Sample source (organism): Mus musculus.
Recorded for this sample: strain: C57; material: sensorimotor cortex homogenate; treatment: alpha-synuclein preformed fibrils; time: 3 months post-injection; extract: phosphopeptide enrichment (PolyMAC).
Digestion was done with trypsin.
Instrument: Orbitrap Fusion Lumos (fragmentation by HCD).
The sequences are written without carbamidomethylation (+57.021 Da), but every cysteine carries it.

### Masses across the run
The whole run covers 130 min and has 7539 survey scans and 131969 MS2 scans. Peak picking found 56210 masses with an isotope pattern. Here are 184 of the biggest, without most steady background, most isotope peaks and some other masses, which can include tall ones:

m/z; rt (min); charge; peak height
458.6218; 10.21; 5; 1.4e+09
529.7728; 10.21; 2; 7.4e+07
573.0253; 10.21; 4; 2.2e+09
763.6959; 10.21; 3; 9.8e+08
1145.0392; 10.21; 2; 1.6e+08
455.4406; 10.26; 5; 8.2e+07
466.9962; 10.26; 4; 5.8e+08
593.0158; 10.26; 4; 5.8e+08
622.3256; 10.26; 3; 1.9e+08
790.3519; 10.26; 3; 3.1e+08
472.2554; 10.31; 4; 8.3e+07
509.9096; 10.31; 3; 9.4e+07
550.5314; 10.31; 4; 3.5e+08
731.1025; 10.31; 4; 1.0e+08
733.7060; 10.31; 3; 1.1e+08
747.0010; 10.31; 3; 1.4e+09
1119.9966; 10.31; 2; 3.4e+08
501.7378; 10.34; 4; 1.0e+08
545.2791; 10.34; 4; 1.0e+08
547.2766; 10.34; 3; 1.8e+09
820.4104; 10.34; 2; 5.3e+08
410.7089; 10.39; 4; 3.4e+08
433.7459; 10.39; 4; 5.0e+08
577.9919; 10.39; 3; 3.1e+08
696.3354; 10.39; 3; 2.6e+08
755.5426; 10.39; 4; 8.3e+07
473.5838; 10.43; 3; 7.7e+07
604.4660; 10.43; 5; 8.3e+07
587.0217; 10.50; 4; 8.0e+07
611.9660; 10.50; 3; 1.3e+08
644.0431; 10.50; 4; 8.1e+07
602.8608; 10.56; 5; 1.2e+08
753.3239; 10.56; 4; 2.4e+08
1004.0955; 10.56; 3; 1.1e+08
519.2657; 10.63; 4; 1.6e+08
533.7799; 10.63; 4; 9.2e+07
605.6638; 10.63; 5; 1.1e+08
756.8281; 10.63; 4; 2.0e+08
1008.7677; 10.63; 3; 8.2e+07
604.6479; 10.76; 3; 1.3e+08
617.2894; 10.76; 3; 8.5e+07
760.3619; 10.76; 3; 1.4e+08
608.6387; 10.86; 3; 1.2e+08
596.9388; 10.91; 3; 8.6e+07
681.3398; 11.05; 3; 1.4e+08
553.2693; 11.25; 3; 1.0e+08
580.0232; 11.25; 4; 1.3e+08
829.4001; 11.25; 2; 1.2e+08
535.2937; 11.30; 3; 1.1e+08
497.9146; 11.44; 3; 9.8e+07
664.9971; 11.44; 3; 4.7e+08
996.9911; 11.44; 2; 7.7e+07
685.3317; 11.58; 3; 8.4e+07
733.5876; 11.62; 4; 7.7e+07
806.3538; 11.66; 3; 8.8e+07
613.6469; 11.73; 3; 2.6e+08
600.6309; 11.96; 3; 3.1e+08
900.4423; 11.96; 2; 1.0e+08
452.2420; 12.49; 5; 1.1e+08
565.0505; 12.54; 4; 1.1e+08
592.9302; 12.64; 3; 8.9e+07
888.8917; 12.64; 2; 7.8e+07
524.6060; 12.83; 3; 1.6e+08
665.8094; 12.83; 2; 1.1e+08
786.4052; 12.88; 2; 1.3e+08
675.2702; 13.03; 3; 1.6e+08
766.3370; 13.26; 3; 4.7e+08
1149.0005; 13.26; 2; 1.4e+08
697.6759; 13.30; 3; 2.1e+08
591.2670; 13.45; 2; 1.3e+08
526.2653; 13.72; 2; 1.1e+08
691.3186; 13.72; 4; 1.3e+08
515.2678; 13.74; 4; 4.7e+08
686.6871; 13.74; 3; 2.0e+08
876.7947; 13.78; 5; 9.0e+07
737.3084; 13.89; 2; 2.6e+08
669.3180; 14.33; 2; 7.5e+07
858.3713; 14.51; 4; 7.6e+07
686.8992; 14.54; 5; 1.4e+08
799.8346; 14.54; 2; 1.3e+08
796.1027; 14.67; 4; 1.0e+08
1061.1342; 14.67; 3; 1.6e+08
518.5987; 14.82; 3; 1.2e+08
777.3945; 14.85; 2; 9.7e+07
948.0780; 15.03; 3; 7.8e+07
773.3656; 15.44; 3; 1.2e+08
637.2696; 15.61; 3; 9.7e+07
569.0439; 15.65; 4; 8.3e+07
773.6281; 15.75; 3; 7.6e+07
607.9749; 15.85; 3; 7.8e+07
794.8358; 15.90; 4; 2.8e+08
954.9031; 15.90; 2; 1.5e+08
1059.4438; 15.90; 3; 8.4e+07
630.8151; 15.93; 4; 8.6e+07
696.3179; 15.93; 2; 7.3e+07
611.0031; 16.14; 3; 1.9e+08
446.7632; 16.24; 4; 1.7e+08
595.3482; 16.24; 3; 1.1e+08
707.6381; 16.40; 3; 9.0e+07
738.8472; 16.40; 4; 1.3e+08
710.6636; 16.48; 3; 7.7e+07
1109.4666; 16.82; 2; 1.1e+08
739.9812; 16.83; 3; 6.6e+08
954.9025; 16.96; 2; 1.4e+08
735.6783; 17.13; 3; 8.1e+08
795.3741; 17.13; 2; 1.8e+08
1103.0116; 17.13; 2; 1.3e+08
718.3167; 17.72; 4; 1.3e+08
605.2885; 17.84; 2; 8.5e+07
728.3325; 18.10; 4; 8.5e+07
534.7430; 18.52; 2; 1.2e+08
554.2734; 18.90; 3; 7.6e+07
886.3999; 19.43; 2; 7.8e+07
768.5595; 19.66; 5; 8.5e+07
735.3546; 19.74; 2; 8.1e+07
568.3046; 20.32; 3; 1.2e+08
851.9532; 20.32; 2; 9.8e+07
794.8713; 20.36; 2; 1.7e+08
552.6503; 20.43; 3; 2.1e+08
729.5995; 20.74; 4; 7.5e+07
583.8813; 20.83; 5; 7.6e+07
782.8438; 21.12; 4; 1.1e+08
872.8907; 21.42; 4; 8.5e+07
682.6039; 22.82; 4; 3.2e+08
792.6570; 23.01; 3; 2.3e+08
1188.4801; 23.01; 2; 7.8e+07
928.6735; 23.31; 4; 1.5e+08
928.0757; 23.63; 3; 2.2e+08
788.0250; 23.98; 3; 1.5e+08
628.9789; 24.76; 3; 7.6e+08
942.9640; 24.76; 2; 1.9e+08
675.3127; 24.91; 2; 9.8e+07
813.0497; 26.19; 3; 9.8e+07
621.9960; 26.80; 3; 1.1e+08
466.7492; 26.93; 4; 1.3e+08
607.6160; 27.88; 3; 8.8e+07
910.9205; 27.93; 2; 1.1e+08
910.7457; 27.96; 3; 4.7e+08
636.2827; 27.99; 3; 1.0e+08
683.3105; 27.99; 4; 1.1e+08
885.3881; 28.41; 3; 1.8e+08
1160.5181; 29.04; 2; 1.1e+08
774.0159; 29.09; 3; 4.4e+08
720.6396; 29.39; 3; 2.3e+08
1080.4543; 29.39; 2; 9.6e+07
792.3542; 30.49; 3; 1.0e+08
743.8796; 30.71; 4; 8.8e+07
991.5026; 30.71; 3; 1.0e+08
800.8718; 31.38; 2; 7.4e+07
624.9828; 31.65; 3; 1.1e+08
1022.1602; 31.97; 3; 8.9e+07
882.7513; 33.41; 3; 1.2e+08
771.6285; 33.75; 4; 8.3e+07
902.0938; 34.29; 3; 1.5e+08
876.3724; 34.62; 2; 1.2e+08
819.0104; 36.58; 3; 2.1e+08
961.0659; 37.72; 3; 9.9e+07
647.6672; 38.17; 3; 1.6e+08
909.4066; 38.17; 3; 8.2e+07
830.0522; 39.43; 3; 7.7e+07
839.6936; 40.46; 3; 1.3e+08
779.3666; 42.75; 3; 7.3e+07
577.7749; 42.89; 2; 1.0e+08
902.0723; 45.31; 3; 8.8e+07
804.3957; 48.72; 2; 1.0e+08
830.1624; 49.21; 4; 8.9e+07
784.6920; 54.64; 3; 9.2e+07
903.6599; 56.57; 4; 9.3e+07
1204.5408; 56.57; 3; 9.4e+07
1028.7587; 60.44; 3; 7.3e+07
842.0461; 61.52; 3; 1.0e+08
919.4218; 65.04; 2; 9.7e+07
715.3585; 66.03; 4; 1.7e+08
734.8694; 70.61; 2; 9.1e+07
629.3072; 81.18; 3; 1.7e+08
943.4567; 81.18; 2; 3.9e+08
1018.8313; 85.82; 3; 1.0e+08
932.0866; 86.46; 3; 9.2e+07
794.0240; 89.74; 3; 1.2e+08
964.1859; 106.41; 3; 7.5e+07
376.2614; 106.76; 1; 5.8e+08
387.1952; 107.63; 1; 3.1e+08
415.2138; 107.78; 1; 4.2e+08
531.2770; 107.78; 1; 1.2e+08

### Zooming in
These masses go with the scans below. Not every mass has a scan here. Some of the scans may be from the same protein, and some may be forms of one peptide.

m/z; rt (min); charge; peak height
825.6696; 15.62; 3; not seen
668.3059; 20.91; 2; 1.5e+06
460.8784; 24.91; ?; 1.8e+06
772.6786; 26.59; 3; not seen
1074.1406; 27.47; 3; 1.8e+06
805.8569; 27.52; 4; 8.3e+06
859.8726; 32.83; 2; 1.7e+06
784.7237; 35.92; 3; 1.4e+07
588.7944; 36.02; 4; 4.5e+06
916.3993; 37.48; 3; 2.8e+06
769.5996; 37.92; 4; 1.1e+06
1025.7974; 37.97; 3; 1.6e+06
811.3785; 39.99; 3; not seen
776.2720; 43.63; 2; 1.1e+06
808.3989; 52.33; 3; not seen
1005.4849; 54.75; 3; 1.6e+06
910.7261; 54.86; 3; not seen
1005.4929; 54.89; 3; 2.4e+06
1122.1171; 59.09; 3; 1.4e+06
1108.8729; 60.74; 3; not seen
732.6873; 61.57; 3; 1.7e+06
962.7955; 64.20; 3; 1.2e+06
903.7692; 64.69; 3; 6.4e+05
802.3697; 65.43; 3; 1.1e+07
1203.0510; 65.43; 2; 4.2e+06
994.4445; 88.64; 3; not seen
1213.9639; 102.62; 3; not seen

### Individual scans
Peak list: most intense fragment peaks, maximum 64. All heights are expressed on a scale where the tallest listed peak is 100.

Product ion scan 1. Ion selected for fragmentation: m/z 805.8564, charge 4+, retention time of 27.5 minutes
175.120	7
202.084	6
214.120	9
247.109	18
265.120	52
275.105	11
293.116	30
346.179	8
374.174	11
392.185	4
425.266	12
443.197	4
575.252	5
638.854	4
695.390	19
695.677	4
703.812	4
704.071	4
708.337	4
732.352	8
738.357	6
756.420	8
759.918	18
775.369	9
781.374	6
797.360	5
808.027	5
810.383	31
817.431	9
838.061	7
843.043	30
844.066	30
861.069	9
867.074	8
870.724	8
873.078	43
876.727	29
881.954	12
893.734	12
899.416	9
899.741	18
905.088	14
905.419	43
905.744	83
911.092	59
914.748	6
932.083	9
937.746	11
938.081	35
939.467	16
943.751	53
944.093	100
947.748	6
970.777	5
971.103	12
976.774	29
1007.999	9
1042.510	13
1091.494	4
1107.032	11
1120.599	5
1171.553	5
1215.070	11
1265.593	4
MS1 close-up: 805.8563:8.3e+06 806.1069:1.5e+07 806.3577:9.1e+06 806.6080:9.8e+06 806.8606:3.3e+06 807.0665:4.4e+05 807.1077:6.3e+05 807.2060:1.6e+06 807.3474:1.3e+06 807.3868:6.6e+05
Peptide: EYVNSTSEES(ph)HDEDEIRPVQQQDLHR
Assignment confidence: 0.98
Close rivals: none
Protein: Outer mitochondrial transmembrane helix translocase (Atad1, Q9D5T0)
Explained peaks: 175.120 is y1, 202.084 is int NS, 214.120 is int VN, 265.120 is a2, 275.105 is b2-H2O, 293.116 is b2, 374.174 is b3-H2O, 392.185 is b3, 425.266 is y3, 575.252 is b5-H2O, 638.854 is y10^2+, 695.390 is y11^2+, 759.918 is y12^2+, 817.431 is y13^2+, 843.043 is y20^3+, 876.727 is y21^3+, 881.954 is y14^2+, 905.744 is y22^3+, 939.467 is y15^2+, 943.751 is y23^3+, 944.093 is y23^3+ isotope, 976.774 is y24^3+, 1007.999 is y16^2+, 1042.510 is y17-H3PO4^2+, 1091.494 is y17^2+, 1107.032 is y18-H3PO4^2+, 1120.599 is y9, 1171.553 is y19-H3PO4^2+, 1215.070 is y20-H3PO4^2+, 1265.593 is y21-H3PO4^2+

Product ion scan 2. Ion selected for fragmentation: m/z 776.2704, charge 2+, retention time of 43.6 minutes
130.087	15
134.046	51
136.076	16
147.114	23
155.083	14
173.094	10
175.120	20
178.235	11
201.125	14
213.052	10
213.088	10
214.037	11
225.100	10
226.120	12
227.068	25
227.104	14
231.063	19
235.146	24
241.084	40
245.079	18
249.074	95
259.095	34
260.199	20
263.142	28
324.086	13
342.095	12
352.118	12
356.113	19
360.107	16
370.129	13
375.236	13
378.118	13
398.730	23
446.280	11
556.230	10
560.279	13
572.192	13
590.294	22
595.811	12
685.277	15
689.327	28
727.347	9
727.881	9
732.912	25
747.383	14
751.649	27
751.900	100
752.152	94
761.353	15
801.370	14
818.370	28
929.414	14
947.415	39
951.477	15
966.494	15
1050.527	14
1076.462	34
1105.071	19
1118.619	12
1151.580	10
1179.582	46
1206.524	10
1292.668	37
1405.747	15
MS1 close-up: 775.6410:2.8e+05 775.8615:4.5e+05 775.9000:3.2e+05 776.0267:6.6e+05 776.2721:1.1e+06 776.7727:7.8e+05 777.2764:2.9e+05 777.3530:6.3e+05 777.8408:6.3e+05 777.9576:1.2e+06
Peptide: YVIS(ph)DEEEEEDD
Assignment confidence: 0.99
Close rivals: none
Protein: RNA polymerase-associated protein LEO1 (Leo1, Q5XJE5)
Explained peaks: 134.046 is y1, 136.076 is imm(Y), 231.063 is y2-H2O, 235.146 is a2, 249.074 is y2, 263.142 is b2, 360.107 is y3-H2O, 378.118 is y3, 560.279 is b5-H3PO4, 689.327 is b6-H3PO4, 818.370 is b7-H3PO4, 947.415 is b8-H3PO4, 1076.462 is b9-H3PO4

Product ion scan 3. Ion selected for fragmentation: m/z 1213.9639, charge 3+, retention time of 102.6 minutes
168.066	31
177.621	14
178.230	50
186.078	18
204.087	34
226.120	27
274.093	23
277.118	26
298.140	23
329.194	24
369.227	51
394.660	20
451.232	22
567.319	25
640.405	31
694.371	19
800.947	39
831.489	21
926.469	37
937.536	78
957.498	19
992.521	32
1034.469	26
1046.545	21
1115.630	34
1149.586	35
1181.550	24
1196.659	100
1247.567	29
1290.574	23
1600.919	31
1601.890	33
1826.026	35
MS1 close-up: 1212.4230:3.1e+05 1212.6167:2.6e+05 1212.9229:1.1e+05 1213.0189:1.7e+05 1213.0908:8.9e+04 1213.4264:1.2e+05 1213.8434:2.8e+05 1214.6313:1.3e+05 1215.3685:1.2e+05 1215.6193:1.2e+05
Peptide: LLLQDS(ph)EEPAAPPTAISPQPGAFLGLDQFLLGPR selected as M+1
Assignment confidence: 0.60
Close rivals: none
Protein: Formin-2 (Fmn2, Q9JL04), if the peptide is right
Explained peaks: 226.120 is int PGA, 298.140 is int EPA, 329.194 is y3, 451.232 is int PQPGA, 567.319 is int PPTAIS, 800.947 is y15^2+, 1115.630 is y10, 1149.586 is b11-H3PO4, 1196.659 is y23^2+, 1247.567 is b11, 1600.919 is y15, 1826.026 is y17

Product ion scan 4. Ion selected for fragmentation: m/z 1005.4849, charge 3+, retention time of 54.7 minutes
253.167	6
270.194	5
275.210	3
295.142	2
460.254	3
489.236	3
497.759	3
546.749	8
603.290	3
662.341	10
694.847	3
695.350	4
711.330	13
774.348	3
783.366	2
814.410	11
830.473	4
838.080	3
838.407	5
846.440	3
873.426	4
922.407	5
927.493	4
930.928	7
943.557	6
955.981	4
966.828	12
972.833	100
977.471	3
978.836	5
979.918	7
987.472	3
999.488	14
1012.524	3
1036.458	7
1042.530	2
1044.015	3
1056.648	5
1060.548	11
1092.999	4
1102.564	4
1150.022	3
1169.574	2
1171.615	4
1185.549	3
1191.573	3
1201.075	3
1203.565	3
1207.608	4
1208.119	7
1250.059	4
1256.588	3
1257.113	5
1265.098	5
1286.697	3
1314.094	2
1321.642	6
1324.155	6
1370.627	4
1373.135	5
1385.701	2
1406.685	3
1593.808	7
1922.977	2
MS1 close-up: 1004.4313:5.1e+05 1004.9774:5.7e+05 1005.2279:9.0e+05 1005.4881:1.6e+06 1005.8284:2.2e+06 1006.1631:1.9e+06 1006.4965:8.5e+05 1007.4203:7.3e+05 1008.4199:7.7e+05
Peptide: LRPS(ph)RSAEDLTDGSYDDILNAEQLKK
Assignment confidence: 0.50
Close rivals: LRPSRS(ph)AEDLTDGSYDDILNAEQLKK (0.40)
The doubt is over which residue is modified.
Protein: Armadillo repeat-containing protein 10 (Armc10, Q9D0L7)
Explained peaks under the best match: 253.167 is b2-NH3, 270.194 is b2, 275.210 is y2, 489.236 is b8^2+, 497.759 is b9-H3PO4^2+, 546.749 is b9^2+, 603.290 is b10^2+, 662.341 is b12-H3PO4^2+, 711.330 is b12^2+, 774.348 is b14-H2O^2+, 783.366 is b14^2+, 830.473 is y7, 873.426 is b16-H3PO4^2+, 922.407 is b16^2+, 930.928 is b17-H3PO4^2+, 943.557 is y8, 972.833 is precursor-H3PO4^3+, 977.471 is b8, 979.918 is b17^2+, 987.472 is b18-H3PO4^2+, 999.488 is precursor-H2O^3+, 1036.458 is b18^2+, 1044.015 is b19-H3PO4^2+, 1056.648 is y9, 1092.999 is b19^2+, 1150.022 is b20^2+, 1185.549 is b21^2+, 1201.075 is b22-H3PO4^2+, 1250.059 is b22^2+, 1265.098 is b23-H3PO4^2+, 1286.697 is y11, 1314.094 is b23^2+, 1321.642 is b24-H3PO4^2+, 1324.155 is y24-H3PO4^2+, 1370.627 is b24^2+, 1373.135 is y24^2+, 1385.701 is b25-H3PO4^2+, 1593.808 is y14, 1922.977 is y17

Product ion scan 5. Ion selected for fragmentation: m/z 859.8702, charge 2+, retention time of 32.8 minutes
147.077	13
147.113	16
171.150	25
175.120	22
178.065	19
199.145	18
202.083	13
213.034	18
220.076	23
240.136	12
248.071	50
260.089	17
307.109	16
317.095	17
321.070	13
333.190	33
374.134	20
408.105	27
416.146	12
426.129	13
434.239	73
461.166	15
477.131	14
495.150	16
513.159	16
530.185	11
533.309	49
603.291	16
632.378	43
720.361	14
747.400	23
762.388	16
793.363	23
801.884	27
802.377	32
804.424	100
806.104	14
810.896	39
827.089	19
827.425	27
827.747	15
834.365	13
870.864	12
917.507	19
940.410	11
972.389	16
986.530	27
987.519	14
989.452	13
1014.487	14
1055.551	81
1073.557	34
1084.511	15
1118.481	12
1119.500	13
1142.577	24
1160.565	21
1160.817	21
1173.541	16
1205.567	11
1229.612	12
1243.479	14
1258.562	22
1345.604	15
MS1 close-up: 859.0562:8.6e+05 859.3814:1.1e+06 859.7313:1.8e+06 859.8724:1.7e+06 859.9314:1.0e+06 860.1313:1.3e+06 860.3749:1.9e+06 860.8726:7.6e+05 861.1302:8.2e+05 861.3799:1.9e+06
Peptide: SGDNSSSS(ph)LGDVVTGTR
Assignment confidence: 0.98
Close rivals: none
Protein: Voltage-dependent L-type calcium channel subunit beta-1 (Cacnb1, Q8R3Z5)
Explained peaks: 175.120 is y1, 260.089 is b3, 333.190 is y3, 374.134 is b4, 434.239 is y4, 461.166 is b5, 530.185 is b6-H2O, 533.309 is y5, 632.378 is y6, 747.400 is y7, 804.424 is y8, 917.507 is y9, 986.530 is y10-H3PO4, 1073.557 is y11-H3PO4, 1084.511 is y10, 1258.562 is y12, 1345.604 is y13

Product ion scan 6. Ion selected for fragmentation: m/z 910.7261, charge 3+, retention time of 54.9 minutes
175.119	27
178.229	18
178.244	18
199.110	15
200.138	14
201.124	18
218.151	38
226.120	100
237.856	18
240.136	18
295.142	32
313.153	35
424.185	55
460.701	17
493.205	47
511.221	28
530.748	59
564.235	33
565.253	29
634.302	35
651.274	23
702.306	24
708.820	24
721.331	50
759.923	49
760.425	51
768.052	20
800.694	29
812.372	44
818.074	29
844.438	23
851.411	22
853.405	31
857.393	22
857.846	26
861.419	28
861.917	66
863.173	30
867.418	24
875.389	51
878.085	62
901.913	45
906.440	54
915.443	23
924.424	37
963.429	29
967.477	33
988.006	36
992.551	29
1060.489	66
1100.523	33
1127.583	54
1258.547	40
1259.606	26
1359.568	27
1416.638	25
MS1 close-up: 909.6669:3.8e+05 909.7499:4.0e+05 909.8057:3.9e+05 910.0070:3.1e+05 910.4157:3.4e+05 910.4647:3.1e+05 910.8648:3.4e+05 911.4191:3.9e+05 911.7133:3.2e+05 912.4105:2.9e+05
Peptide: (pyro)-QSPQSASLTFGEGTES(ph)PGGQSCQQAK
Assignment confidence: 0.85
Close rivals: none
Protein: FERM, ARHGEF and pleckstrin domain-containing protein 1 (Farp1, F8VPU2)
Explained peaks: 200.138 is y2-H2O, 201.124 is y2-NH3, 218.151 is y2, 295.142 is int SPQ-H2O, 313.153 is int SPQ, 424.185 is b4, 493.205 is b5-H2O, 511.221 is b5, 530.748 is y10^2+, 634.302 is y5, 651.274 is b7-H2O, 708.820 is y14-H3PO4^2+, 721.331 is y6, 875.389 is y17-H3PO4^2+, 963.429 is y9, 1060.489 is y10, 1258.547 is y12-H3PO4

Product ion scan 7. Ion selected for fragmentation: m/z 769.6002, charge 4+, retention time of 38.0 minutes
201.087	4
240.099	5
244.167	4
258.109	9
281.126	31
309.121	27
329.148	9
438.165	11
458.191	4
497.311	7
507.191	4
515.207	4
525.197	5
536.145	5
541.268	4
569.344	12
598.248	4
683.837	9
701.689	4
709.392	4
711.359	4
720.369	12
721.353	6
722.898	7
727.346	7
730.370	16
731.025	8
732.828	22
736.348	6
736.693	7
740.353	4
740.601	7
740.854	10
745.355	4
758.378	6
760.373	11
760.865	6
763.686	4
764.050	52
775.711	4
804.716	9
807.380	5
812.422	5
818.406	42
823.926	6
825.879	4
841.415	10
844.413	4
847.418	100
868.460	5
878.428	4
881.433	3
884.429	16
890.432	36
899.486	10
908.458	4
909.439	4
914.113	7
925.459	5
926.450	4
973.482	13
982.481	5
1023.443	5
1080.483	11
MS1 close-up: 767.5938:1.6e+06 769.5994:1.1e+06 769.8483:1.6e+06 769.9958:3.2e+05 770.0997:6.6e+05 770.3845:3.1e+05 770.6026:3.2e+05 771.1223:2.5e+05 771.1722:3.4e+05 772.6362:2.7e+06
Peptide: (pyro)-QGS(ph)AESYTSRPSDSDVSLEEDREALRK
Assignment confidence: 0.85
Close rivals: none
Protein: Voltage-dependent L-type calcium channel subunit beta-1 (Cacnb1, Q8R3Z5)
Explained peaks: 201.087 is int AE, 309.121 is b4-H3PO4, 438.165 is b5-H3PO4, 525.197 is b6-H3PO4, 536.145 is b5, 722.898 is y12^2+, 730.370 is y19^3+, 764.050 is y20^3+, 818.406 is y21^3+, 823.926 is y14^2+, 847.418 is y22^3+, 881.433 is y15^2+, 890.432 is y23^3+, 914.113 is y24^3+, 973.482 is y17^2+

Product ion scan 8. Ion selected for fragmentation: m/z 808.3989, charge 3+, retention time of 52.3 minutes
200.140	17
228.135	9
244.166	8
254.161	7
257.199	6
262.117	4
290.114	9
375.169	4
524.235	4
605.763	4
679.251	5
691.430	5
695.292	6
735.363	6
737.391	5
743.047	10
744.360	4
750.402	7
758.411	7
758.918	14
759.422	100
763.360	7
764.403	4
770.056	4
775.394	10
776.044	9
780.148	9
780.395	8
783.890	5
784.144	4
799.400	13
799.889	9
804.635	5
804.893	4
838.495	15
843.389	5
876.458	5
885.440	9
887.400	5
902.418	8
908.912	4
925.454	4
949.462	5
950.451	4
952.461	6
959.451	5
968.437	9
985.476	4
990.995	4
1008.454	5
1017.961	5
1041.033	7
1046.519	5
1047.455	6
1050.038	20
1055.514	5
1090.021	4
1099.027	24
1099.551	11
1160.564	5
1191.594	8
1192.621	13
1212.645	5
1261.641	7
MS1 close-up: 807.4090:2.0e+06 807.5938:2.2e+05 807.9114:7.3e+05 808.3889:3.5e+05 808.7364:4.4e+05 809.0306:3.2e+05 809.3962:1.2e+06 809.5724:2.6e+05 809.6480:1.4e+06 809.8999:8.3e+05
Peptide: RPVPAGLFPYNYPSS(ph)PTVHDK selected as M+1
Assignment confidence: 0.35
Close rivals: RPVPAGLFPYNYPSSPT(ph)VHDK selected as M+1 (0.10); RPVPAGLFPYNYPS(ph)SPTVHDK selected as M+1 (0.10)
The doubt is over which residue is modified.
Protein: Pleckstrin homology domain-containing family A member 6 (Plekha6, Q7TQG1), if the peptide is right
Explained peaks under the best match: 254.161 is b2, 524.235 is y9^2+, 605.763 is y10^2+, 691.430 is b7, 775.394 is precursor-H3PO4^3+, 780.395 is b14^2+, 838.495 is b8, 949.462 is y9-H3PO4, 1047.455 is y9, 1212.645 is b11

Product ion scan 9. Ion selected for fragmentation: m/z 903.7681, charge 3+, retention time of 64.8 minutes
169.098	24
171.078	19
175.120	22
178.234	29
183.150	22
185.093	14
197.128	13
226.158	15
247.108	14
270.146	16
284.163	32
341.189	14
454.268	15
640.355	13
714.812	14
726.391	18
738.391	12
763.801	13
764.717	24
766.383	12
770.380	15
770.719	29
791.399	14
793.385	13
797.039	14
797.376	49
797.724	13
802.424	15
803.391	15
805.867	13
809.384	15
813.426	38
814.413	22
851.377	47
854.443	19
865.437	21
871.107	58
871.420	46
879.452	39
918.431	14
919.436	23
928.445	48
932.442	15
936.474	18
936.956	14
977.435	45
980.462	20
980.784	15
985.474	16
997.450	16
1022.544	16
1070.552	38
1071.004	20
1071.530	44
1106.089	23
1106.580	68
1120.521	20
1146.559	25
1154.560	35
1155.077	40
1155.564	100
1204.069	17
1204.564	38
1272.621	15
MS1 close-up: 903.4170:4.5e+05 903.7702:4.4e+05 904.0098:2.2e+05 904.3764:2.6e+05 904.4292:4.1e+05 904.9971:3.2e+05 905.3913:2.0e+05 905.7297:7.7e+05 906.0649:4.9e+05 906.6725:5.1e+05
Peptide: STLPATALPLRVS(ph)S(ph)PEDSPAGTPQR selected as M+1
Assignment confidence: 0.85
Close rivals: none
Protein: Adenomatous polyposis coli protein 2 (Apc2, Q9Z1K7)
Explained peaks: 171.078 is b2-H2O, 175.120 is y1, 270.146 is int PAT, 284.163 is b3-H2O, 454.268 is int PATAL, 726.391 is y7, 813.426 is y8, 928.445 is y9, 977.435 is y17^2+, 1154.560 is y11, 1155.077 is y22-H3PO4^2+, 1155.564 is y11 isotope, 1204.069 is y22^2+, 1204.564 is y22^2+ isotope

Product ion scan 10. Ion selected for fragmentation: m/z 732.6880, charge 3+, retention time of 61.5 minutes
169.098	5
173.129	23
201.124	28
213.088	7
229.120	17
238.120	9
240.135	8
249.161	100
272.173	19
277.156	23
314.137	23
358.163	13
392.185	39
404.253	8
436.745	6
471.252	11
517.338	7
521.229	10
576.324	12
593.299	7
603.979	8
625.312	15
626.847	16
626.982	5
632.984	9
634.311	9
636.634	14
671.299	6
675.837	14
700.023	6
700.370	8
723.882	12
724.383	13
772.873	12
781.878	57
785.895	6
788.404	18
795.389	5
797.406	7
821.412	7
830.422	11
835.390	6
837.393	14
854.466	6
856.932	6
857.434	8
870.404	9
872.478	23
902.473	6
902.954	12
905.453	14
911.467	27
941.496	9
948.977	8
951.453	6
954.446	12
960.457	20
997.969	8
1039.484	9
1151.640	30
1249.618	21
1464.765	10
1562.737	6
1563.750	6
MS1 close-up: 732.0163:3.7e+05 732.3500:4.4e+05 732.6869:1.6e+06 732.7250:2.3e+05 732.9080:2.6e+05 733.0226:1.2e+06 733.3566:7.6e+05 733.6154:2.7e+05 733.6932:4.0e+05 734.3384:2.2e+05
Peptide: YIDLEPDTPLS(ph)PEELKEK
Assignment confidence: 0.99
Close rivals: none
Protein: Pleckstrin homology domain-containing family A member 6 (Plekha6, Q7TQG1)
Explained peaks: 201.124 is int ID-CO, 213.088 is int PD, 229.120 is int ID, 249.161 is a2, 277.156 is b2, 314.137 is int PDT, 358.163 is int DLE, 392.185 is b3, 404.253 is y3, 436.745 is y7^2+, 471.252 is y8-H3PO4^2+, 517.338 is y4, 576.324 is y10-H3PO4^2+, 625.312 is y10^2+, 626.847 is y11-H3PO4^2+, 634.311 is b5, 675.837 is y11^2+, 772.873 is y13-H2O^2+, 781.878 is y13^2+, 797.406 is y14-H3PO4^2+, 837.393 is y14-H2O^2+, 854.466 is y7-H2O, 872.478 is y7, 911.467 is y16-H3PO4^2+, 941.496 is y8-H3PO4, 951.453 is y16-H2O^2+, 960.457 is y16^2+, 1039.484 is y8, 1151.640 is y10-H3PO4, 1249.618 is y10, 1464.765 is y13-H3PO4, 1562.737 is y13, 1563.750 is y13 isotope

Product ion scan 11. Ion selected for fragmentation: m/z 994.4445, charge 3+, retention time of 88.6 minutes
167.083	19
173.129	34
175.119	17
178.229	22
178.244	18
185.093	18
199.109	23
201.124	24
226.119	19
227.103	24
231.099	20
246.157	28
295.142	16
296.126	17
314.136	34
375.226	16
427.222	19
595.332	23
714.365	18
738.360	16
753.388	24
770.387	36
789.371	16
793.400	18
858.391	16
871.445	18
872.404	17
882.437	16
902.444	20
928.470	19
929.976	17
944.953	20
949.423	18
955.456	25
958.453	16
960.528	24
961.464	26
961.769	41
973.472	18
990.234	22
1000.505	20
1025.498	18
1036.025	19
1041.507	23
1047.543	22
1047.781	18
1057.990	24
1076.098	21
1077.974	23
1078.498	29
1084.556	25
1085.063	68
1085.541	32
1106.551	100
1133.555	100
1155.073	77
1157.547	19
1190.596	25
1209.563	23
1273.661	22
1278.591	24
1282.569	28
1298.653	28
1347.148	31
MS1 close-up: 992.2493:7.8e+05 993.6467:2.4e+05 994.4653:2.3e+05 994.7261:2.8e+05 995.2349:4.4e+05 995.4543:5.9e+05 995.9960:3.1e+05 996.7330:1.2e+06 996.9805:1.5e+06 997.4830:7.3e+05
Peptide: QMNMS(ph)PPPGNAGPVIMSLEEKMEADAR selected as M+1
Assignment confidence: 0.25
Close rivals: QMN(deam)MS(ph)PPPGNAGPVIMSLEEKMEADAR (0.15)
The 1 Da shift has two readings: isotope or deamidation.
Protein: Polyadenylate-binding protein 2 (Pabpn1, Q8CCS6), if the peptide is right
Explained peaks under the best match: 175.119 is y1, 246.157 is y2, 949.423 is y8, 961.464 is precursor-H3PO4^3+, 1078.498 is y9, 1106.551 is y21^2+, 1155.073 is y22^2+, 1278.591 is y11

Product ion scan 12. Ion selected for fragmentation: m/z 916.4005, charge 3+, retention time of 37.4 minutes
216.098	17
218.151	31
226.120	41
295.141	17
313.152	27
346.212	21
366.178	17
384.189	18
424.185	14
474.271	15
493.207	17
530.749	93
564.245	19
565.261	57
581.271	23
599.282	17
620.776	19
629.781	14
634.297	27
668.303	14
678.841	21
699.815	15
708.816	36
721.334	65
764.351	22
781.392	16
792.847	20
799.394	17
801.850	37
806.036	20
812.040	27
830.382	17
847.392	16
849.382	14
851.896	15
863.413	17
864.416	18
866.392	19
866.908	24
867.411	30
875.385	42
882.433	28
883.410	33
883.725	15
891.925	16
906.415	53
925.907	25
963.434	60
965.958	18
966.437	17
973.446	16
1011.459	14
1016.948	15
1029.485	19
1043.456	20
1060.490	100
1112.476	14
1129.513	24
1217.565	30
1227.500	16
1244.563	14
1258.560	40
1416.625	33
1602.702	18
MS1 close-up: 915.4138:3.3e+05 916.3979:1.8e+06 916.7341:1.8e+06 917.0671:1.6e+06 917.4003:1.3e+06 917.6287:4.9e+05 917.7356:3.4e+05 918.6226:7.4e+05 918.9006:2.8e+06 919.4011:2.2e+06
Relative to scan 6, this peptide measures about 17.02 Da heavier. The peaks in common include scan 6's y2, y5, y6, y9, y10 and y10^2+.
Peptide: QSPQSASLTFGEGTES(ph)PGGQSCQQAK
Assignment confidence: 0.99
Close rivals: none
Protein: FERM, ARHGEF and pleckstrin domain-containing protein 1 (Farp1, F8VPU2)
Explained peaks: 216.098 is b2, 218.151 is y2, 226.120 is int PQ, 295.141 is b3-H2O, 313.152 is b3, 346.212 is y3, 384.189 is int PQSA, 424.185 is b4-NH3, 474.271 is y4, 530.749 is y10^2+, 565.261 is y11-H3PO4^2+, 581.271 is b6-H2O, 599.282 is b6, 629.781 is y12-H3PO4^2+, 634.297 is y5, 668.303 is b7-H2O, 708.816 is y14-H3PO4^2+, 721.334 is y6, 781.392 is b8-H2O, 799.394 is b8, 801.850 is y16-H3PO4^2+, 849.382 is y7, 875.385 is y17-H3PO4^2+, 882.433 is b9-H2O, 883.410 is b9-NH3, 883.725 is precursor-H3PO4^3+, 906.415 is y8, 925.907 is y18-H3PO4^2+, 963.434 is y9, 1043.456 is y10-NH3, 1060.490 is y10, 1129.513 is y11-H3PO4, 1217.565 is y24-H3PO4^2+, 1227.500 is y11, 1258.560 is y12-H3PO4, 1416.625 is y14-H3PO4, 1602.702 is y16-H3PO4

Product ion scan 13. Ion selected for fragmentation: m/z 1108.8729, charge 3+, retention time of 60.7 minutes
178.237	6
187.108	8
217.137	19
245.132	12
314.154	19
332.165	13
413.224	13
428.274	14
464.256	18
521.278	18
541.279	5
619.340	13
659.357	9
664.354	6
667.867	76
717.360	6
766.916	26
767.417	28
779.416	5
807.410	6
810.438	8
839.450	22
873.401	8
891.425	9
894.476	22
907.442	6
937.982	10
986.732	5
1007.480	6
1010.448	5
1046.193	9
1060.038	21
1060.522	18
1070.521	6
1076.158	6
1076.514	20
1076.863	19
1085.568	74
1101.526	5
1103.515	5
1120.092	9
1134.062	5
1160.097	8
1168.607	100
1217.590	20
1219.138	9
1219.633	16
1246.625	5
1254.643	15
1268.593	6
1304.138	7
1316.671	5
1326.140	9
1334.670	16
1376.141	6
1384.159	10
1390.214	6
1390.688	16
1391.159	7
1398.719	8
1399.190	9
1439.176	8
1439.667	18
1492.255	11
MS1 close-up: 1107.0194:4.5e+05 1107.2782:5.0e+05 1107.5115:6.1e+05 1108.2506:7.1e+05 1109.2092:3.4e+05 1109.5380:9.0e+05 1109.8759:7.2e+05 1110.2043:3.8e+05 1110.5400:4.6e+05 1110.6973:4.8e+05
Peptide: MLSVQCATPS(ph)PPTSPASPTPPVNPLSSDRPR
Assignment confidence: 0.98
Close rivals: none
Protein: Pleckstrin homology domain-containing family A member 6 (Plekha6, Q7TQG1)
Explained peaks: 187.108 is int SV, 217.137 is a2, 245.132 is b2, 314.154 is b3-H2O, 332.165 is b3, 413.224 is b4-H2O, 428.274 is y3, 464.256 is y8^2+, 521.278 is y9^2+, 541.279 is b5-H2O, 619.340 is y11^2+, 659.357 is y12-NH3^2+, 667.867 is y12^2+, 717.360 is y6, 766.916 is y14^2+, 767.417 is y14^2+ isotope, 810.438 is y15^2+, 873.401 is b8-H2O, 894.476 is y17^2+, 937.982 is y18^2+, 1085.568 is y21^2+, 1120.092 is y22-H3PO4^2+, 1168.607 is y23-H3PO4^2+, 1217.590 is y23^2+, 1219.138 is y24-H3PO4^2+, 1219.633 is y24-H3PO4^2+ isotope, 1254.643 is y25-H3PO4^2+, 1334.670 is y26-H3PO4^2+, 1439.176 is y27-NH3^2+, 1439.667 is b14-H3PO4

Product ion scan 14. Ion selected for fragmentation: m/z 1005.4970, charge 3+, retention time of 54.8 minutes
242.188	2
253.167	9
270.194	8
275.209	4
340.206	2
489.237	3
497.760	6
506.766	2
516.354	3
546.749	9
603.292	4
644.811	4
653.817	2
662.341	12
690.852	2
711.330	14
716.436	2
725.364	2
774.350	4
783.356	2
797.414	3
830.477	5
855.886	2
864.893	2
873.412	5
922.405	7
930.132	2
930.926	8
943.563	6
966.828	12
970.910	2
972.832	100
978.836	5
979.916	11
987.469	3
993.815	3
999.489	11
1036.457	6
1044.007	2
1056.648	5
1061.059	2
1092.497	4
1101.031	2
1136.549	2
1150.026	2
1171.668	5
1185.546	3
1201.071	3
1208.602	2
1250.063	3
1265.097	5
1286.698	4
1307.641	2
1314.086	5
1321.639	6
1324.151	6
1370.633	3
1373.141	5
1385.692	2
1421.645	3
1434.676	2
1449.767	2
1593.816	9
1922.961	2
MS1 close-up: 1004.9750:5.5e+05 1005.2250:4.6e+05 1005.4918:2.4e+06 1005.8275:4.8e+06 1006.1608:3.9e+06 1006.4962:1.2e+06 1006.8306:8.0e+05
Peptide: LRPSRS(ph)AEDLTDGSYDDILNAEQLKK
Assignment confidence: 0.55
Close rivals: LRPS(ph)RSAEDLTDGSYDDILNAEQLKK (0.45)
The doubt is over which residue is modified.
Protein: Armadillo repeat-containing protein 10 (Armc10, Q9D0L7)
Explained peaks under the best match: 242.188 is int LK, 253.167 is b2-NH3, 270.194 is b2, 275.209 is y2, 340.206 is b6-H3PO4^2+, 489.237 is b8^2+, 497.760 is b9-H3PO4^2+, 516.354 is y4, 546.749 is b9^2+, 603.292 is b10^2+, 644.811 is b11-H2O^2+, 653.817 is b11^2+, 662.341 is b12-H3PO4^2+, 690.852 is b13-H3PO4^2+, 711.330 is b12^2+, 716.436 is y6, 774.350 is b14-H2O^2+, 783.356 is b14^2+, 797.414 is y14^2+, 830.477 is y7, 855.886 is b15-H2O^2+, 864.893 is b15^2+, 873.412 is b16-H3PO4^2+, 922.405 is b16^2+, 930.926 is b17-H3PO4^2+, 943.563 is y8, 970.910 is b17-H2O^2+, 972.832 is precursor-H3PO4^3+, 979.916 is b17^2+, 987.469 is b18-H3PO4^2+, 999.489 is precursor-H2O^3+, 1036.457 is b18^2+, 1044.007 is b19-H3PO4^2+, 1056.648 is y9, 1092.497 is b9, 1101.031 is b20-H3PO4^2+, 1136.549 is b21-H3PO4^2+, 1150.026 is b20^2+, 1171.668 is y10, 1185.546 is b21^2+, 1201.071 is b22-H3PO4^2+, 1250.063 is b22^2+, 1265.097 is b23-H3PO4^2+, 1286.698 is y11, 1314.086 is b23^2+, 1321.639 is b24-H3PO4^2+, 1324.151 is y24-H3PO4^2+, 1370.633 is b24^2+, 1373.141 is y24^2+, 1385.692 is b25-H3PO4^2+, 1421.645 is b12, 1434.676 is b25^2+, 1449.767 is y12, 1593.816 is y14

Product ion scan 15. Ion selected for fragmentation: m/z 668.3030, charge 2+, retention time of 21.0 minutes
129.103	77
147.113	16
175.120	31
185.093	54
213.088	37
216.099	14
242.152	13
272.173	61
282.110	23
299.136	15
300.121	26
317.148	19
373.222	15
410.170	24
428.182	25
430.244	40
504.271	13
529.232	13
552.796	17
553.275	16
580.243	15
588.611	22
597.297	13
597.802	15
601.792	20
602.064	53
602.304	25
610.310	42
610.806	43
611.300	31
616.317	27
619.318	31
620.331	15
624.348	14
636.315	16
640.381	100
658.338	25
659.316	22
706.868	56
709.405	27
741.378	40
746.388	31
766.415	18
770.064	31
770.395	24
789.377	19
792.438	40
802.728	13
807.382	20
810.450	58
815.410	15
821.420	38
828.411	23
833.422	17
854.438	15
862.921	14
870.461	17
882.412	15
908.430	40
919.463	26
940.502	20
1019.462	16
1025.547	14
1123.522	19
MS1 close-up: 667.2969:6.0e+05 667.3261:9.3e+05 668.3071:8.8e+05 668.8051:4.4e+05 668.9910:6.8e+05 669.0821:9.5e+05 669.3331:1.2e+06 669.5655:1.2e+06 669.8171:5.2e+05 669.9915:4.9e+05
Peptide: DPSQTS(ph)PLGTPR
Assignment confidence: 0.99
Close rivals: none
Protein: Pleckstrin homology domain-containing family A member 6 (Plekha6, Q7TQG1)
Explained peaks: 175.120 is y1, 185.093 is a2, 213.088 is b2, 216.099 is int SQ, 272.173 is y2, 282.110 is b3-H2O, 299.136 is int SQT-H2O, 300.121 is b3, 317.148 is int SQT, 373.222 is y3, 410.170 is b4-H2O, 428.182 is b4, 430.244 is y4, 529.232 is b5, 619.318 is precursor-H3PO4^2+, 640.381 is y6, 709.405 is y7-H3PO4, 789.377 is y7-H2O, 807.382 is y7, 810.450 is y8-H3PO4, 908.430 is y8, 1019.462 is y9-NH3, 1025.547 is y10-H3PO4, 1123.522 is y10

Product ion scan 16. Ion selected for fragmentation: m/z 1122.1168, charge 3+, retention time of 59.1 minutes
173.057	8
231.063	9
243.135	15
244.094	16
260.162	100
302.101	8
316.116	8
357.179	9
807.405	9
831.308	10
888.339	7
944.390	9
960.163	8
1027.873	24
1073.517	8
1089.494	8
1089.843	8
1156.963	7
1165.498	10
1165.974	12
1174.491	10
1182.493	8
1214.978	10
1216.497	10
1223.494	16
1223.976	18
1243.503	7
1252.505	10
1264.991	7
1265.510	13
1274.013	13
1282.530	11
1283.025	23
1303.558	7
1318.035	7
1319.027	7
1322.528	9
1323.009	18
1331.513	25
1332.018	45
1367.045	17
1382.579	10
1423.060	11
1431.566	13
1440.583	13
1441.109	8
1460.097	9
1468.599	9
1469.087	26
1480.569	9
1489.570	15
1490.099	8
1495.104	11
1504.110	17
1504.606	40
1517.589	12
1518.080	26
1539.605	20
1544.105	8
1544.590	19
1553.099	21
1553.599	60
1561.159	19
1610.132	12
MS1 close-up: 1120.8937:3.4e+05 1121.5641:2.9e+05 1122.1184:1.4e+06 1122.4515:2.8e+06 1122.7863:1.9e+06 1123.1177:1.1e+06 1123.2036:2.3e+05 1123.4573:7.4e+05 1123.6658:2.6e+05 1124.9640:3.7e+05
Peptide: DDGDEEGLLTHSEEELEHS(ph)QDTDAEDGALQ
Assignment confidence: 0.45
Close rivals: DDGDEEGLLTHS(ph)EEELEHSQDTDAEDGALQ (0.40)
The doubt is over which residue is modified.
Protein: RNA-binding protein Raly (Raly, Q64012)
Explained peaks under the best match: 231.063 is b2, 243.135 is y2-NH3, 244.094 is int DGA, 260.162 is y2, 302.101 is int GDE, 316.116 is int EEG, 357.179 is int DGAL, 831.308 is b8, 944.390 is b9, 1156.963 is b20-H2O^2+, 1165.974 is b20^2+, 1174.491 is b21-H3PO4^2+, 1182.493 is b11, 1214.978 is b21-NH3^2+, 1223.494 is b21^2+, 1264.991 is b22-H2O^2+, 1265.510 is b22-NH3^2+, 1274.013 is b22^2+, 1282.530 is b23-H3PO4^2+, 1283.025 is b23-H3PO4^2+ isotope, 1318.035 is b24-H3PO4^2+, 1322.528 is b23-H2O^2+, 1323.009 is b23-NH3^2+, 1331.513 is b23^2+, 1332.018 is b23^2+ isotope, 1367.045 is b24^2+, 1382.579 is b25-H3PO4^2+, 1423.060 is b25-NH3^2+, 1431.566 is b25^2+, 1468.599 is b27-H3PO4^2+, 1480.569 is b26-NH3^2+, 1504.110 is b28-H3PO4^2+, 1504.606 is b28-H3PO4^2+ isotope, 1517.589 is b27^2+, 1518.080 is b27^2+ isotope, 1544.105 is b28-H2O^2+, 1544.590 is b28-NH3^2+, 1553.099 is b28^2+, 1553.599 is b28^2+ isotope

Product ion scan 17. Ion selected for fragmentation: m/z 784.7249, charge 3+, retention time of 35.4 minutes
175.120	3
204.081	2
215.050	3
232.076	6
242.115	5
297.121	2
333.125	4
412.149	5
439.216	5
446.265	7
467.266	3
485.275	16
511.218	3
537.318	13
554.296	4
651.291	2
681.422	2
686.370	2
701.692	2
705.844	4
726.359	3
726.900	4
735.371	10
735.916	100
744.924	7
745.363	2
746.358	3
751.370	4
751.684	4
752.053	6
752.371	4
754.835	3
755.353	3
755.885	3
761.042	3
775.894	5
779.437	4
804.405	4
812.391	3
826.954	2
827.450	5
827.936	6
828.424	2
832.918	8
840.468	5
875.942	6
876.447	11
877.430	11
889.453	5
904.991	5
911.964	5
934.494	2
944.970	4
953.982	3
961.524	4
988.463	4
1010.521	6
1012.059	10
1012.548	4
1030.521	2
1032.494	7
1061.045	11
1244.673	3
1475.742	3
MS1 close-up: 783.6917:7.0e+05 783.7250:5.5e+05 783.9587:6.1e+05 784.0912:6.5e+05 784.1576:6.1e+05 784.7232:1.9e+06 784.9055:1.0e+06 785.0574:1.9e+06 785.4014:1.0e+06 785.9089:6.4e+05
Peptide: ACTLELGPHQSPALPKS(ph)PPGSK
Assignment confidence: 0.90
Close rivals: none
Protein: FERM, ARHGEF and pleckstrin domain-containing protein 1 (Farp1, F8VPU2)
Explained peaks: 204.081 is a2, 232.076 is b2, 242.115 is int PGS, 333.125 is b3, 439.216 is y8^2+, 467.266 is y5-H2O, 485.275 is y5, 554.296 is y6-H3PO4, 745.363 is b7, 752.053 is precursor-H3PO4^3+, 755.885 is y14^2+, 761.042 is y21^3+, 779.437 is y8-H3PO4, 804.405 is y15^2+, 832.918 is y16^2+, 840.468 is y17-H3PO4^2+, 877.430 is y8, 889.453 is y17^2+, 904.991 is y18-H3PO4^2+, 944.970 is y18-H2O^2+, 953.982 is y18^2+, 961.524 is y19-H3PO4^2+, 1010.521 is y19^2+, 1012.059 is y20-H3PO4^2+, 1061.045 is y20^2+, 1475.742 is b14

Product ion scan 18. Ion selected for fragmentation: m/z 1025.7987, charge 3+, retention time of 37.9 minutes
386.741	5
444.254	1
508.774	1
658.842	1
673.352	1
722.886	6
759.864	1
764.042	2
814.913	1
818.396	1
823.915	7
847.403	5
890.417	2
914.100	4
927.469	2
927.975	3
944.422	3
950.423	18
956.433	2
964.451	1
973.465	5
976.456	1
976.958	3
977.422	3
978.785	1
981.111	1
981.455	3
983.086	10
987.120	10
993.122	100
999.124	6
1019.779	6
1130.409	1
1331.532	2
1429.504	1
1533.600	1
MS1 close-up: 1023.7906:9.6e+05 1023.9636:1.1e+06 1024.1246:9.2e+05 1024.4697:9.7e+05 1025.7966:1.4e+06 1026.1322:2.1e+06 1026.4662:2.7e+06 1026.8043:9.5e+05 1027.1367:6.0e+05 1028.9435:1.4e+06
Peptide: (pyro)-QGS(ph)AESYTSRPSDSDVSLEEDREALRK
Assignment confidence: 0.35
Close rivals: (pyro)-QGSAES(ph)YTSRPSDSDVSLEEDREALRK (0.25); (pyro)-QGSAESYTS(ph)RPSDSDVSLEEDREALRK (0.15); (pyro)-QGSAESYT(ph)SRPSDSDVSLEEDREALRK (0.10)
The doubt is over which residue is modified.
Protein: Voltage-dependent L-type calcium channel subunit beta-1 (Cacnb1, Q8R3Z5)
Explained peaks under the best match: 386.741 is y6^2+, 444.254 is y7^2+, 508.774 is y8^2+, 673.352 is y11^2+, 722.886 is y12^2+, 814.913 is y14-H2O^2+, 823.915 is y14^2+, 914.100 is y24^3+, 973.465 is y17^2+, 993.122 is precursor-H3PO4^3+, 1019.779 is precursor-H2O^3+, 1130.409 is b10, 1331.532 is b13-H3PO4, 1429.504 is b13, 1533.600 is b15-H3PO4

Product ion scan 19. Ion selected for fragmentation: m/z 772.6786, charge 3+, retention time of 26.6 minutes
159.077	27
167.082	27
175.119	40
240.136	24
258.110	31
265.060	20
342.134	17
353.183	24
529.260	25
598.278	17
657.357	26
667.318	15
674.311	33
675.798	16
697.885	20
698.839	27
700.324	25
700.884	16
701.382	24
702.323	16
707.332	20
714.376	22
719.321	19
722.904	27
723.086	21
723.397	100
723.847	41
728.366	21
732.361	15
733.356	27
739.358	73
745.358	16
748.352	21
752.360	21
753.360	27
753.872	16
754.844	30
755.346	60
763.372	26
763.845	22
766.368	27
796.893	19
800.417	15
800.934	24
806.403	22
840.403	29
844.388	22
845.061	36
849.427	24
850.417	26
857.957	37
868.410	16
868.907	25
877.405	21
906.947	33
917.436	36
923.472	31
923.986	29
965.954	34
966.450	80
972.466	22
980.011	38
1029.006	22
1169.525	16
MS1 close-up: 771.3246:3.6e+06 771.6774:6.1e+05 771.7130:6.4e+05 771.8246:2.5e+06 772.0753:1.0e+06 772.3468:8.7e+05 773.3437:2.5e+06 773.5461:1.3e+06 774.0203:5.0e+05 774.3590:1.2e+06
Peptide: no confident match

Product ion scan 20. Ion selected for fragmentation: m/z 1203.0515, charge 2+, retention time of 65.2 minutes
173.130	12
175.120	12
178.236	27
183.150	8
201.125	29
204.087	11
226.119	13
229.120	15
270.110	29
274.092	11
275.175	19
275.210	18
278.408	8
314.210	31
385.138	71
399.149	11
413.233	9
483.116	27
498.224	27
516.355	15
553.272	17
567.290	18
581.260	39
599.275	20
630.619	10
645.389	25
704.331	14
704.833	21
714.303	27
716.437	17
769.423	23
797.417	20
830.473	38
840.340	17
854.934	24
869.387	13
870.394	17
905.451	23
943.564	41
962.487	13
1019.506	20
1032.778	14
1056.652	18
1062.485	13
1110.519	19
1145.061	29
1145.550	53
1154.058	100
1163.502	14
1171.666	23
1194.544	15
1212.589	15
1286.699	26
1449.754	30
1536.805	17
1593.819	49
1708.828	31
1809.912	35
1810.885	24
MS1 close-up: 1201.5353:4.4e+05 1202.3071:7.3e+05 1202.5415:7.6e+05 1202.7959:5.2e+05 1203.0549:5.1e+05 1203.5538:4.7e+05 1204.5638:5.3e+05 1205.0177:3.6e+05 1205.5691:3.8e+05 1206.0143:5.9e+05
Peptide: S(ph)AEDLTDGSYDDILNAEQLKK
Assignment confidence: 0.99
Close rivals: none
Protein: Armadillo repeat-containing protein 10 (Armc10, Q9D0L7)
Explained peaks: 201.125 is int DL-CO, 229.120 is int DL, 270.110 is b3-H3PO4, 275.210 is y2, 385.138 is b4-H3PO4, 483.116 is b4, 498.224 is b5-H3PO4, 516.355 is y4, 599.275 is b6-H3PO4, 645.389 is y5, 714.303 is b7-H3PO4, 716.437 is y6, 797.417 is y14^2+, 830.473 is y7, 854.934 is y15^2+, 905.451 is y16^2+, 943.564 is y8, 1019.506 is y18^2+, 1056.652 is y9, 1154.058 is precursor-H3PO4^2+, 1171.666 is y10, 1194.544 is precursor-NH3^2+, 1286.699 is y11, 1449.754 is y12, 1536.805 is y13, 1593.819 is y14, 1708.828 is y15, 1809.912 is y16

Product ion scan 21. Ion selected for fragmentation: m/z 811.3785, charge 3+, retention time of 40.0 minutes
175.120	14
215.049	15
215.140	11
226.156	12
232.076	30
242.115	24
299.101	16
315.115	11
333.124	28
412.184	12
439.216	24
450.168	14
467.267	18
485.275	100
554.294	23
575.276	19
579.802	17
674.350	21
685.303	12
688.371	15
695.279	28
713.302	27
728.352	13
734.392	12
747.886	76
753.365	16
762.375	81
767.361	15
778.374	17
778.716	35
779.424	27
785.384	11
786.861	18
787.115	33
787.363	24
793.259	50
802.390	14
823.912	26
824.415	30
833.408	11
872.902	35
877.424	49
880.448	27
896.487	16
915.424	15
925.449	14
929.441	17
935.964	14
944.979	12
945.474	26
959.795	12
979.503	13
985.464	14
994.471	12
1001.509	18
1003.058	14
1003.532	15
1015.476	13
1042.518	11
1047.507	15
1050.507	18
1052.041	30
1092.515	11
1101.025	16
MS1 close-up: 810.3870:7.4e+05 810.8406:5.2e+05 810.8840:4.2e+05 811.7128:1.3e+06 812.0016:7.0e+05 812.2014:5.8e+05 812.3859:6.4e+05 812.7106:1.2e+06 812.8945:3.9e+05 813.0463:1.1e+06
Compared with scan 17, this peptide measures about 79.96 Da heavier. Shared peaks include scan 17's b2, b3, y5, y8 and y8^2+. Shifted by that mass, divided by the ion's charge: scan 17's y16^2+ to 872.902, y17^2+ to 929.441, y19^2+ to 1050.507, y20^2+ to 1101.025.
Peptide: ACTLELGPHQS(ph)PALPKS(ph)PPGSK
Assignment confidence: 0.85
Close rivals: none
Protein: FERM, ARHGEF and pleckstrin domain-containing protein 1 (Farp1, F8VPU2)
Explained peaks: 215.140 is int TL, 226.156 is int PK, 232.076 is b2, 242.115 is int PGS, 315.115 is b3-H2O, 333.124 is b3, 439.216 is y8^2+, 467.267 is y5-H2O, 485.275 is y5, 554.294 is y6-H3PO4, 579.802 is y11^2+, 713.302 is b13-NH3^2+, 778.716 is precursor-H3PO4^3+, 786.861 is y14-H2O^2+, 787.363 is y14-H2O^2+ isotope, 823.912 is y16-H3PO4^2+, 824.415 is y16-H3PO4^2+ isotope, 872.902 is y16^2+, 877.424 is y8, 880.448 is y17-H3PO4^2+, 925.449 is b17-H3PO4^2+, 929.441 is y17^2+, 944.979 is y18-H3PO4^2+, 1001.509 is y19-H3PO4^2+, 1050.507 is y19^2+, 1052.041 is y20-H3PO4^2+, 1092.515 is y20-NH3^2+, 1101.025 is y20^2+

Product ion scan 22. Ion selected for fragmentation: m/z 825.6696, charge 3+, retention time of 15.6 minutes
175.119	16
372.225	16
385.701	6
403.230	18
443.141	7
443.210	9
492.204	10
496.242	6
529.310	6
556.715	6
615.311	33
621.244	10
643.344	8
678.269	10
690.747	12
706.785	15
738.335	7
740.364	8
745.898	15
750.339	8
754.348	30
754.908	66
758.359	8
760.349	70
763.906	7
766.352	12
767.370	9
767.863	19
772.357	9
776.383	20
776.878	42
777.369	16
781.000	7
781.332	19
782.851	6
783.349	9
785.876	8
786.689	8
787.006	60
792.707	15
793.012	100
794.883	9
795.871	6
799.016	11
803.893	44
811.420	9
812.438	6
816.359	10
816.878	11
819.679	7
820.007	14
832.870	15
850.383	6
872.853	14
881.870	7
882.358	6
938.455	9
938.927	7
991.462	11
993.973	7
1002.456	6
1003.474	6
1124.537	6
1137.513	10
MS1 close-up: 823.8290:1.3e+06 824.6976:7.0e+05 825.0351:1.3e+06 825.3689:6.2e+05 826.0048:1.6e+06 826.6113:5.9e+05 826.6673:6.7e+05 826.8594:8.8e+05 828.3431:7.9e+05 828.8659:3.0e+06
Peptide: RTEARSS(ph)DEENGPPSS(ph)PDLDR
Assignment confidence: 0.45
Close rivals: RTEARS(ph)SDEENGPPSS(ph)PDLDR (0.25); RTEARSS(ph)DEENGPPS(ph)SPDLDR (0.10); RT(ph)EARSSDEENGPPSS(ph)PDLDR (0.10)
The doubt is over which residue is modified.
Protein: Proline-rich AKT1 substrate 1 (Akt1s1, Q9D1F4)
Explained peaks under the best match: 175.119 is y1, 385.701 is b7-H3PO4^2+, 403.230 is y3, 443.210 is b8-H3PO4^2+, 492.204 is b8^2+, 556.715 is b9^2+, 615.311 is y5, 621.244 is b10^2+, 678.269 is b11^2+, 706.785 is b12^2+, 793.012 is precursor-H3PO4^3+, 881.870 is b16-H3PO4^2+, 882.358 is y16-H3PO4^2+

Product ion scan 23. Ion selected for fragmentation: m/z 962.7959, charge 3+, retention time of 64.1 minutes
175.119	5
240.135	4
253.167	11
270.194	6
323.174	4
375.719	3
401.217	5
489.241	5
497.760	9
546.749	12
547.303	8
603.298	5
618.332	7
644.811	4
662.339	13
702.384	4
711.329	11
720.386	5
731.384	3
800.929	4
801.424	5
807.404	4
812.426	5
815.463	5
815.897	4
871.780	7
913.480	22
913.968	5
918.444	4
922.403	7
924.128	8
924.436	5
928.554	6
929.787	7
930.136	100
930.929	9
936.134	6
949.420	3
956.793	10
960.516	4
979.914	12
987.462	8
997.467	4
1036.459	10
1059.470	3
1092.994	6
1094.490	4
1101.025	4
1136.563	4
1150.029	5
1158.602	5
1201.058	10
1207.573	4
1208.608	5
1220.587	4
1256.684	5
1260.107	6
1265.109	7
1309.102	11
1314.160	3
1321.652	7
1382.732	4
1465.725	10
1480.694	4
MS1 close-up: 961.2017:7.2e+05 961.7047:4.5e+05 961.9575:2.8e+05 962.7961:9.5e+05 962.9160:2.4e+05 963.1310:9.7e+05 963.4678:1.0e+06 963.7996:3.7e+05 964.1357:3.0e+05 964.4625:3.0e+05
Peptide: LRPS(ph)RSAEDLTDGSYDDILNAEQLK
Assignment confidence: 0.50
Close rivals: LRPSRS(ph)AEDLTDGSYDDILNAEQLK (0.45)
The doubt is over which residue is modified.
Protein: Armadillo repeat-containing protein 10 (Armc10, Q9D0L7)
Explained peaks under the best match: 175.119 is b3-H2O^2+, 253.167 is b2-NH3, 270.194 is b2, 375.719 is b7-H3PO4^2+, 489.241 is b8^2+, 497.760 is b9-H3PO4^2+, 546.749 is b9^2+, 603.298 is b10^2+, 644.811 is b11-H2O^2+, 662.339 is b12-H3PO4^2+, 702.384 is y6, 711.329 is b12^2+, 815.463 is y7, 815.897 is b15-H3PO4^2+, 922.403 is b16^2+, 928.554 is y8, 930.136 is precursor-H3PO4^3+, 930.929 is b17-H3PO4^2+, 956.793 is precursor-H2O^3+, 979.914 is b17^2+, 987.462 is b18-H3PO4^2+, 1036.459 is b18^2+, 1092.994 is b19^2+, 1101.025 is b20-H3PO4^2+, 1136.563 is b21-H3PO4^2+, 1150.029 is b20^2+, 1158.602 is y10, 1201.058 is b22-H3PO4^2+, 1260.107 is y23-H3PO4^2+, 1265.109 is b23-H3PO4^2+, 1309.102 is y23^2+, 1321.652 is y11, 1465.725 is y13

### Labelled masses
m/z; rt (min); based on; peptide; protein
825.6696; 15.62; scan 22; RTEARSS(ph)DEENGPPSS(ph)PDLDR (site uncertain); Akt1s1
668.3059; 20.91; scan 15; DPSQTS(ph)PLGTPR; Plekha6
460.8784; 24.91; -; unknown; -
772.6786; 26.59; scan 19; unknown; -
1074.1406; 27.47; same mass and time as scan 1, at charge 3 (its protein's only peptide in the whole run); EYVNSTSEES(ph)HDEDEIRPVQQQDLHR; Atad1 (rests on one peptide)
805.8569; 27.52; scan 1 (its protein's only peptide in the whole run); EYVNSTSEES(ph)HDEDEIRPVQQQDLHR; Atad1 (rests on one peptide)
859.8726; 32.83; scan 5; SGDNSSSS(ph)LGDVVTGTR; Cacnb1
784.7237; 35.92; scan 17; ACTLELGPHQSPALPKS(ph)PPGSK; Farp1
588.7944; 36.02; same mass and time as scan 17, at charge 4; ACTLELGPHQSPALPKS(ph)PPGSK; Farp1
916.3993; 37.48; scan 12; QSPQSASLTFGEGTES(ph)PGGQSCQQAK; Farp1
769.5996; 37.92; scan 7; (pyro)-QGS(ph)AESYTSRPSDSDVSLEEDREALRK; Cacnb1
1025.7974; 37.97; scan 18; (pyro)-QGS(ph)AESYTSRPSDSDVSLEEDREALRK (site uncertain); Cacnb1
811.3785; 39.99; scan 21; ACTLELGPHQS(ph)PALPKS(ph)PPGSK; Farp1
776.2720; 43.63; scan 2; YVIS(ph)DEEEEEDD; Leo1
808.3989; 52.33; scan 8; RPVPAGLFPYNYPSS(ph)PTVHDK selected as M+1 (only a guess); Plekha6, if the peptide is right
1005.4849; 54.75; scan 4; LRPS(ph)RSAEDLTDGSYDDILNAEQLKK (site uncertain); Armc10
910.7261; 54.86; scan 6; (pyro)-QSPQSASLTFGEGTES(ph)PGGQSCQQAK; Farp1
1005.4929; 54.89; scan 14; LRPSRS(ph)AEDLTDGSYDDILNAEQLKK (site uncertain); Armc10
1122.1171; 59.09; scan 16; DDGDEEGLLTHSEEELEHS(ph)QDTDAEDGALQ (site uncertain); Raly
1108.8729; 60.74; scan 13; MLSVQCATPS(ph)PPTSPASPTPPVNPLSSDRPR; Plekha6
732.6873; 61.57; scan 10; YIDLEPDTPLS(ph)PEELKEK; Plekha6
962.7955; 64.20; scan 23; LRPS(ph)RSAEDLTDGSYDDILNAEQLK (site uncertain); Armc10
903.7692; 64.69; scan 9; STLPATALPLRVS(ph)S(ph)PEDSPAGTPQR selected as M+1; Apc2
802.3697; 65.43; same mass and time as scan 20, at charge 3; S(ph)AEDLTDGSYDDILNAEQLKK; Armc10
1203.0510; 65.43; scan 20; S(ph)AEDLTDGSYDDILNAEQLKK; Armc10
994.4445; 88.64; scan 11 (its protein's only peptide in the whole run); QMNMS(ph)PPPGNAGPVIMSLEEKMEADAR selected as M+1 (only a guess); Pabpn1, if the peptide is right (rests on one peptide)
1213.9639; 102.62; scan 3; LLLQDS(ph)EEPAAPPTAISPQPGAFLGLDQFLLGPR selected as M+1 (uncertain); Fmn2, if the peptide is right

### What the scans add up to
- Scans 4, 14, 20 and 23: 3 peptides of Armadillo repeat-containing protein 10 (Armc10, Q9D0L7). These scans cover residues 38-63 of its 306 residues.
- Scans 5, 7 and 18: 2 peptides of Voltage-dependent L-type calcium channel subunit beta-1 (Cacnb1, Q8R3Z5). These scans cover residues 57-83 and 186-202 of its 597 residues.
- Scans 6, 12, 17 and 21: 2 peptides of FERM, ARHGEF and pleckstrin domain-containing protein 1 (Farp1, F8VPU2). These scans cover residues 388-413 and 417-438 of its 1048 residues.
- Scans 10, 13 and 15: 3 peptides of Pleckstrin homology domain-containing family A member 6 (Plekha6, Q7TQG1). These scans cover residues 859-870, 1055-1072 and 1133-1163 of its 1173 residues. Scan 8 may belong here too.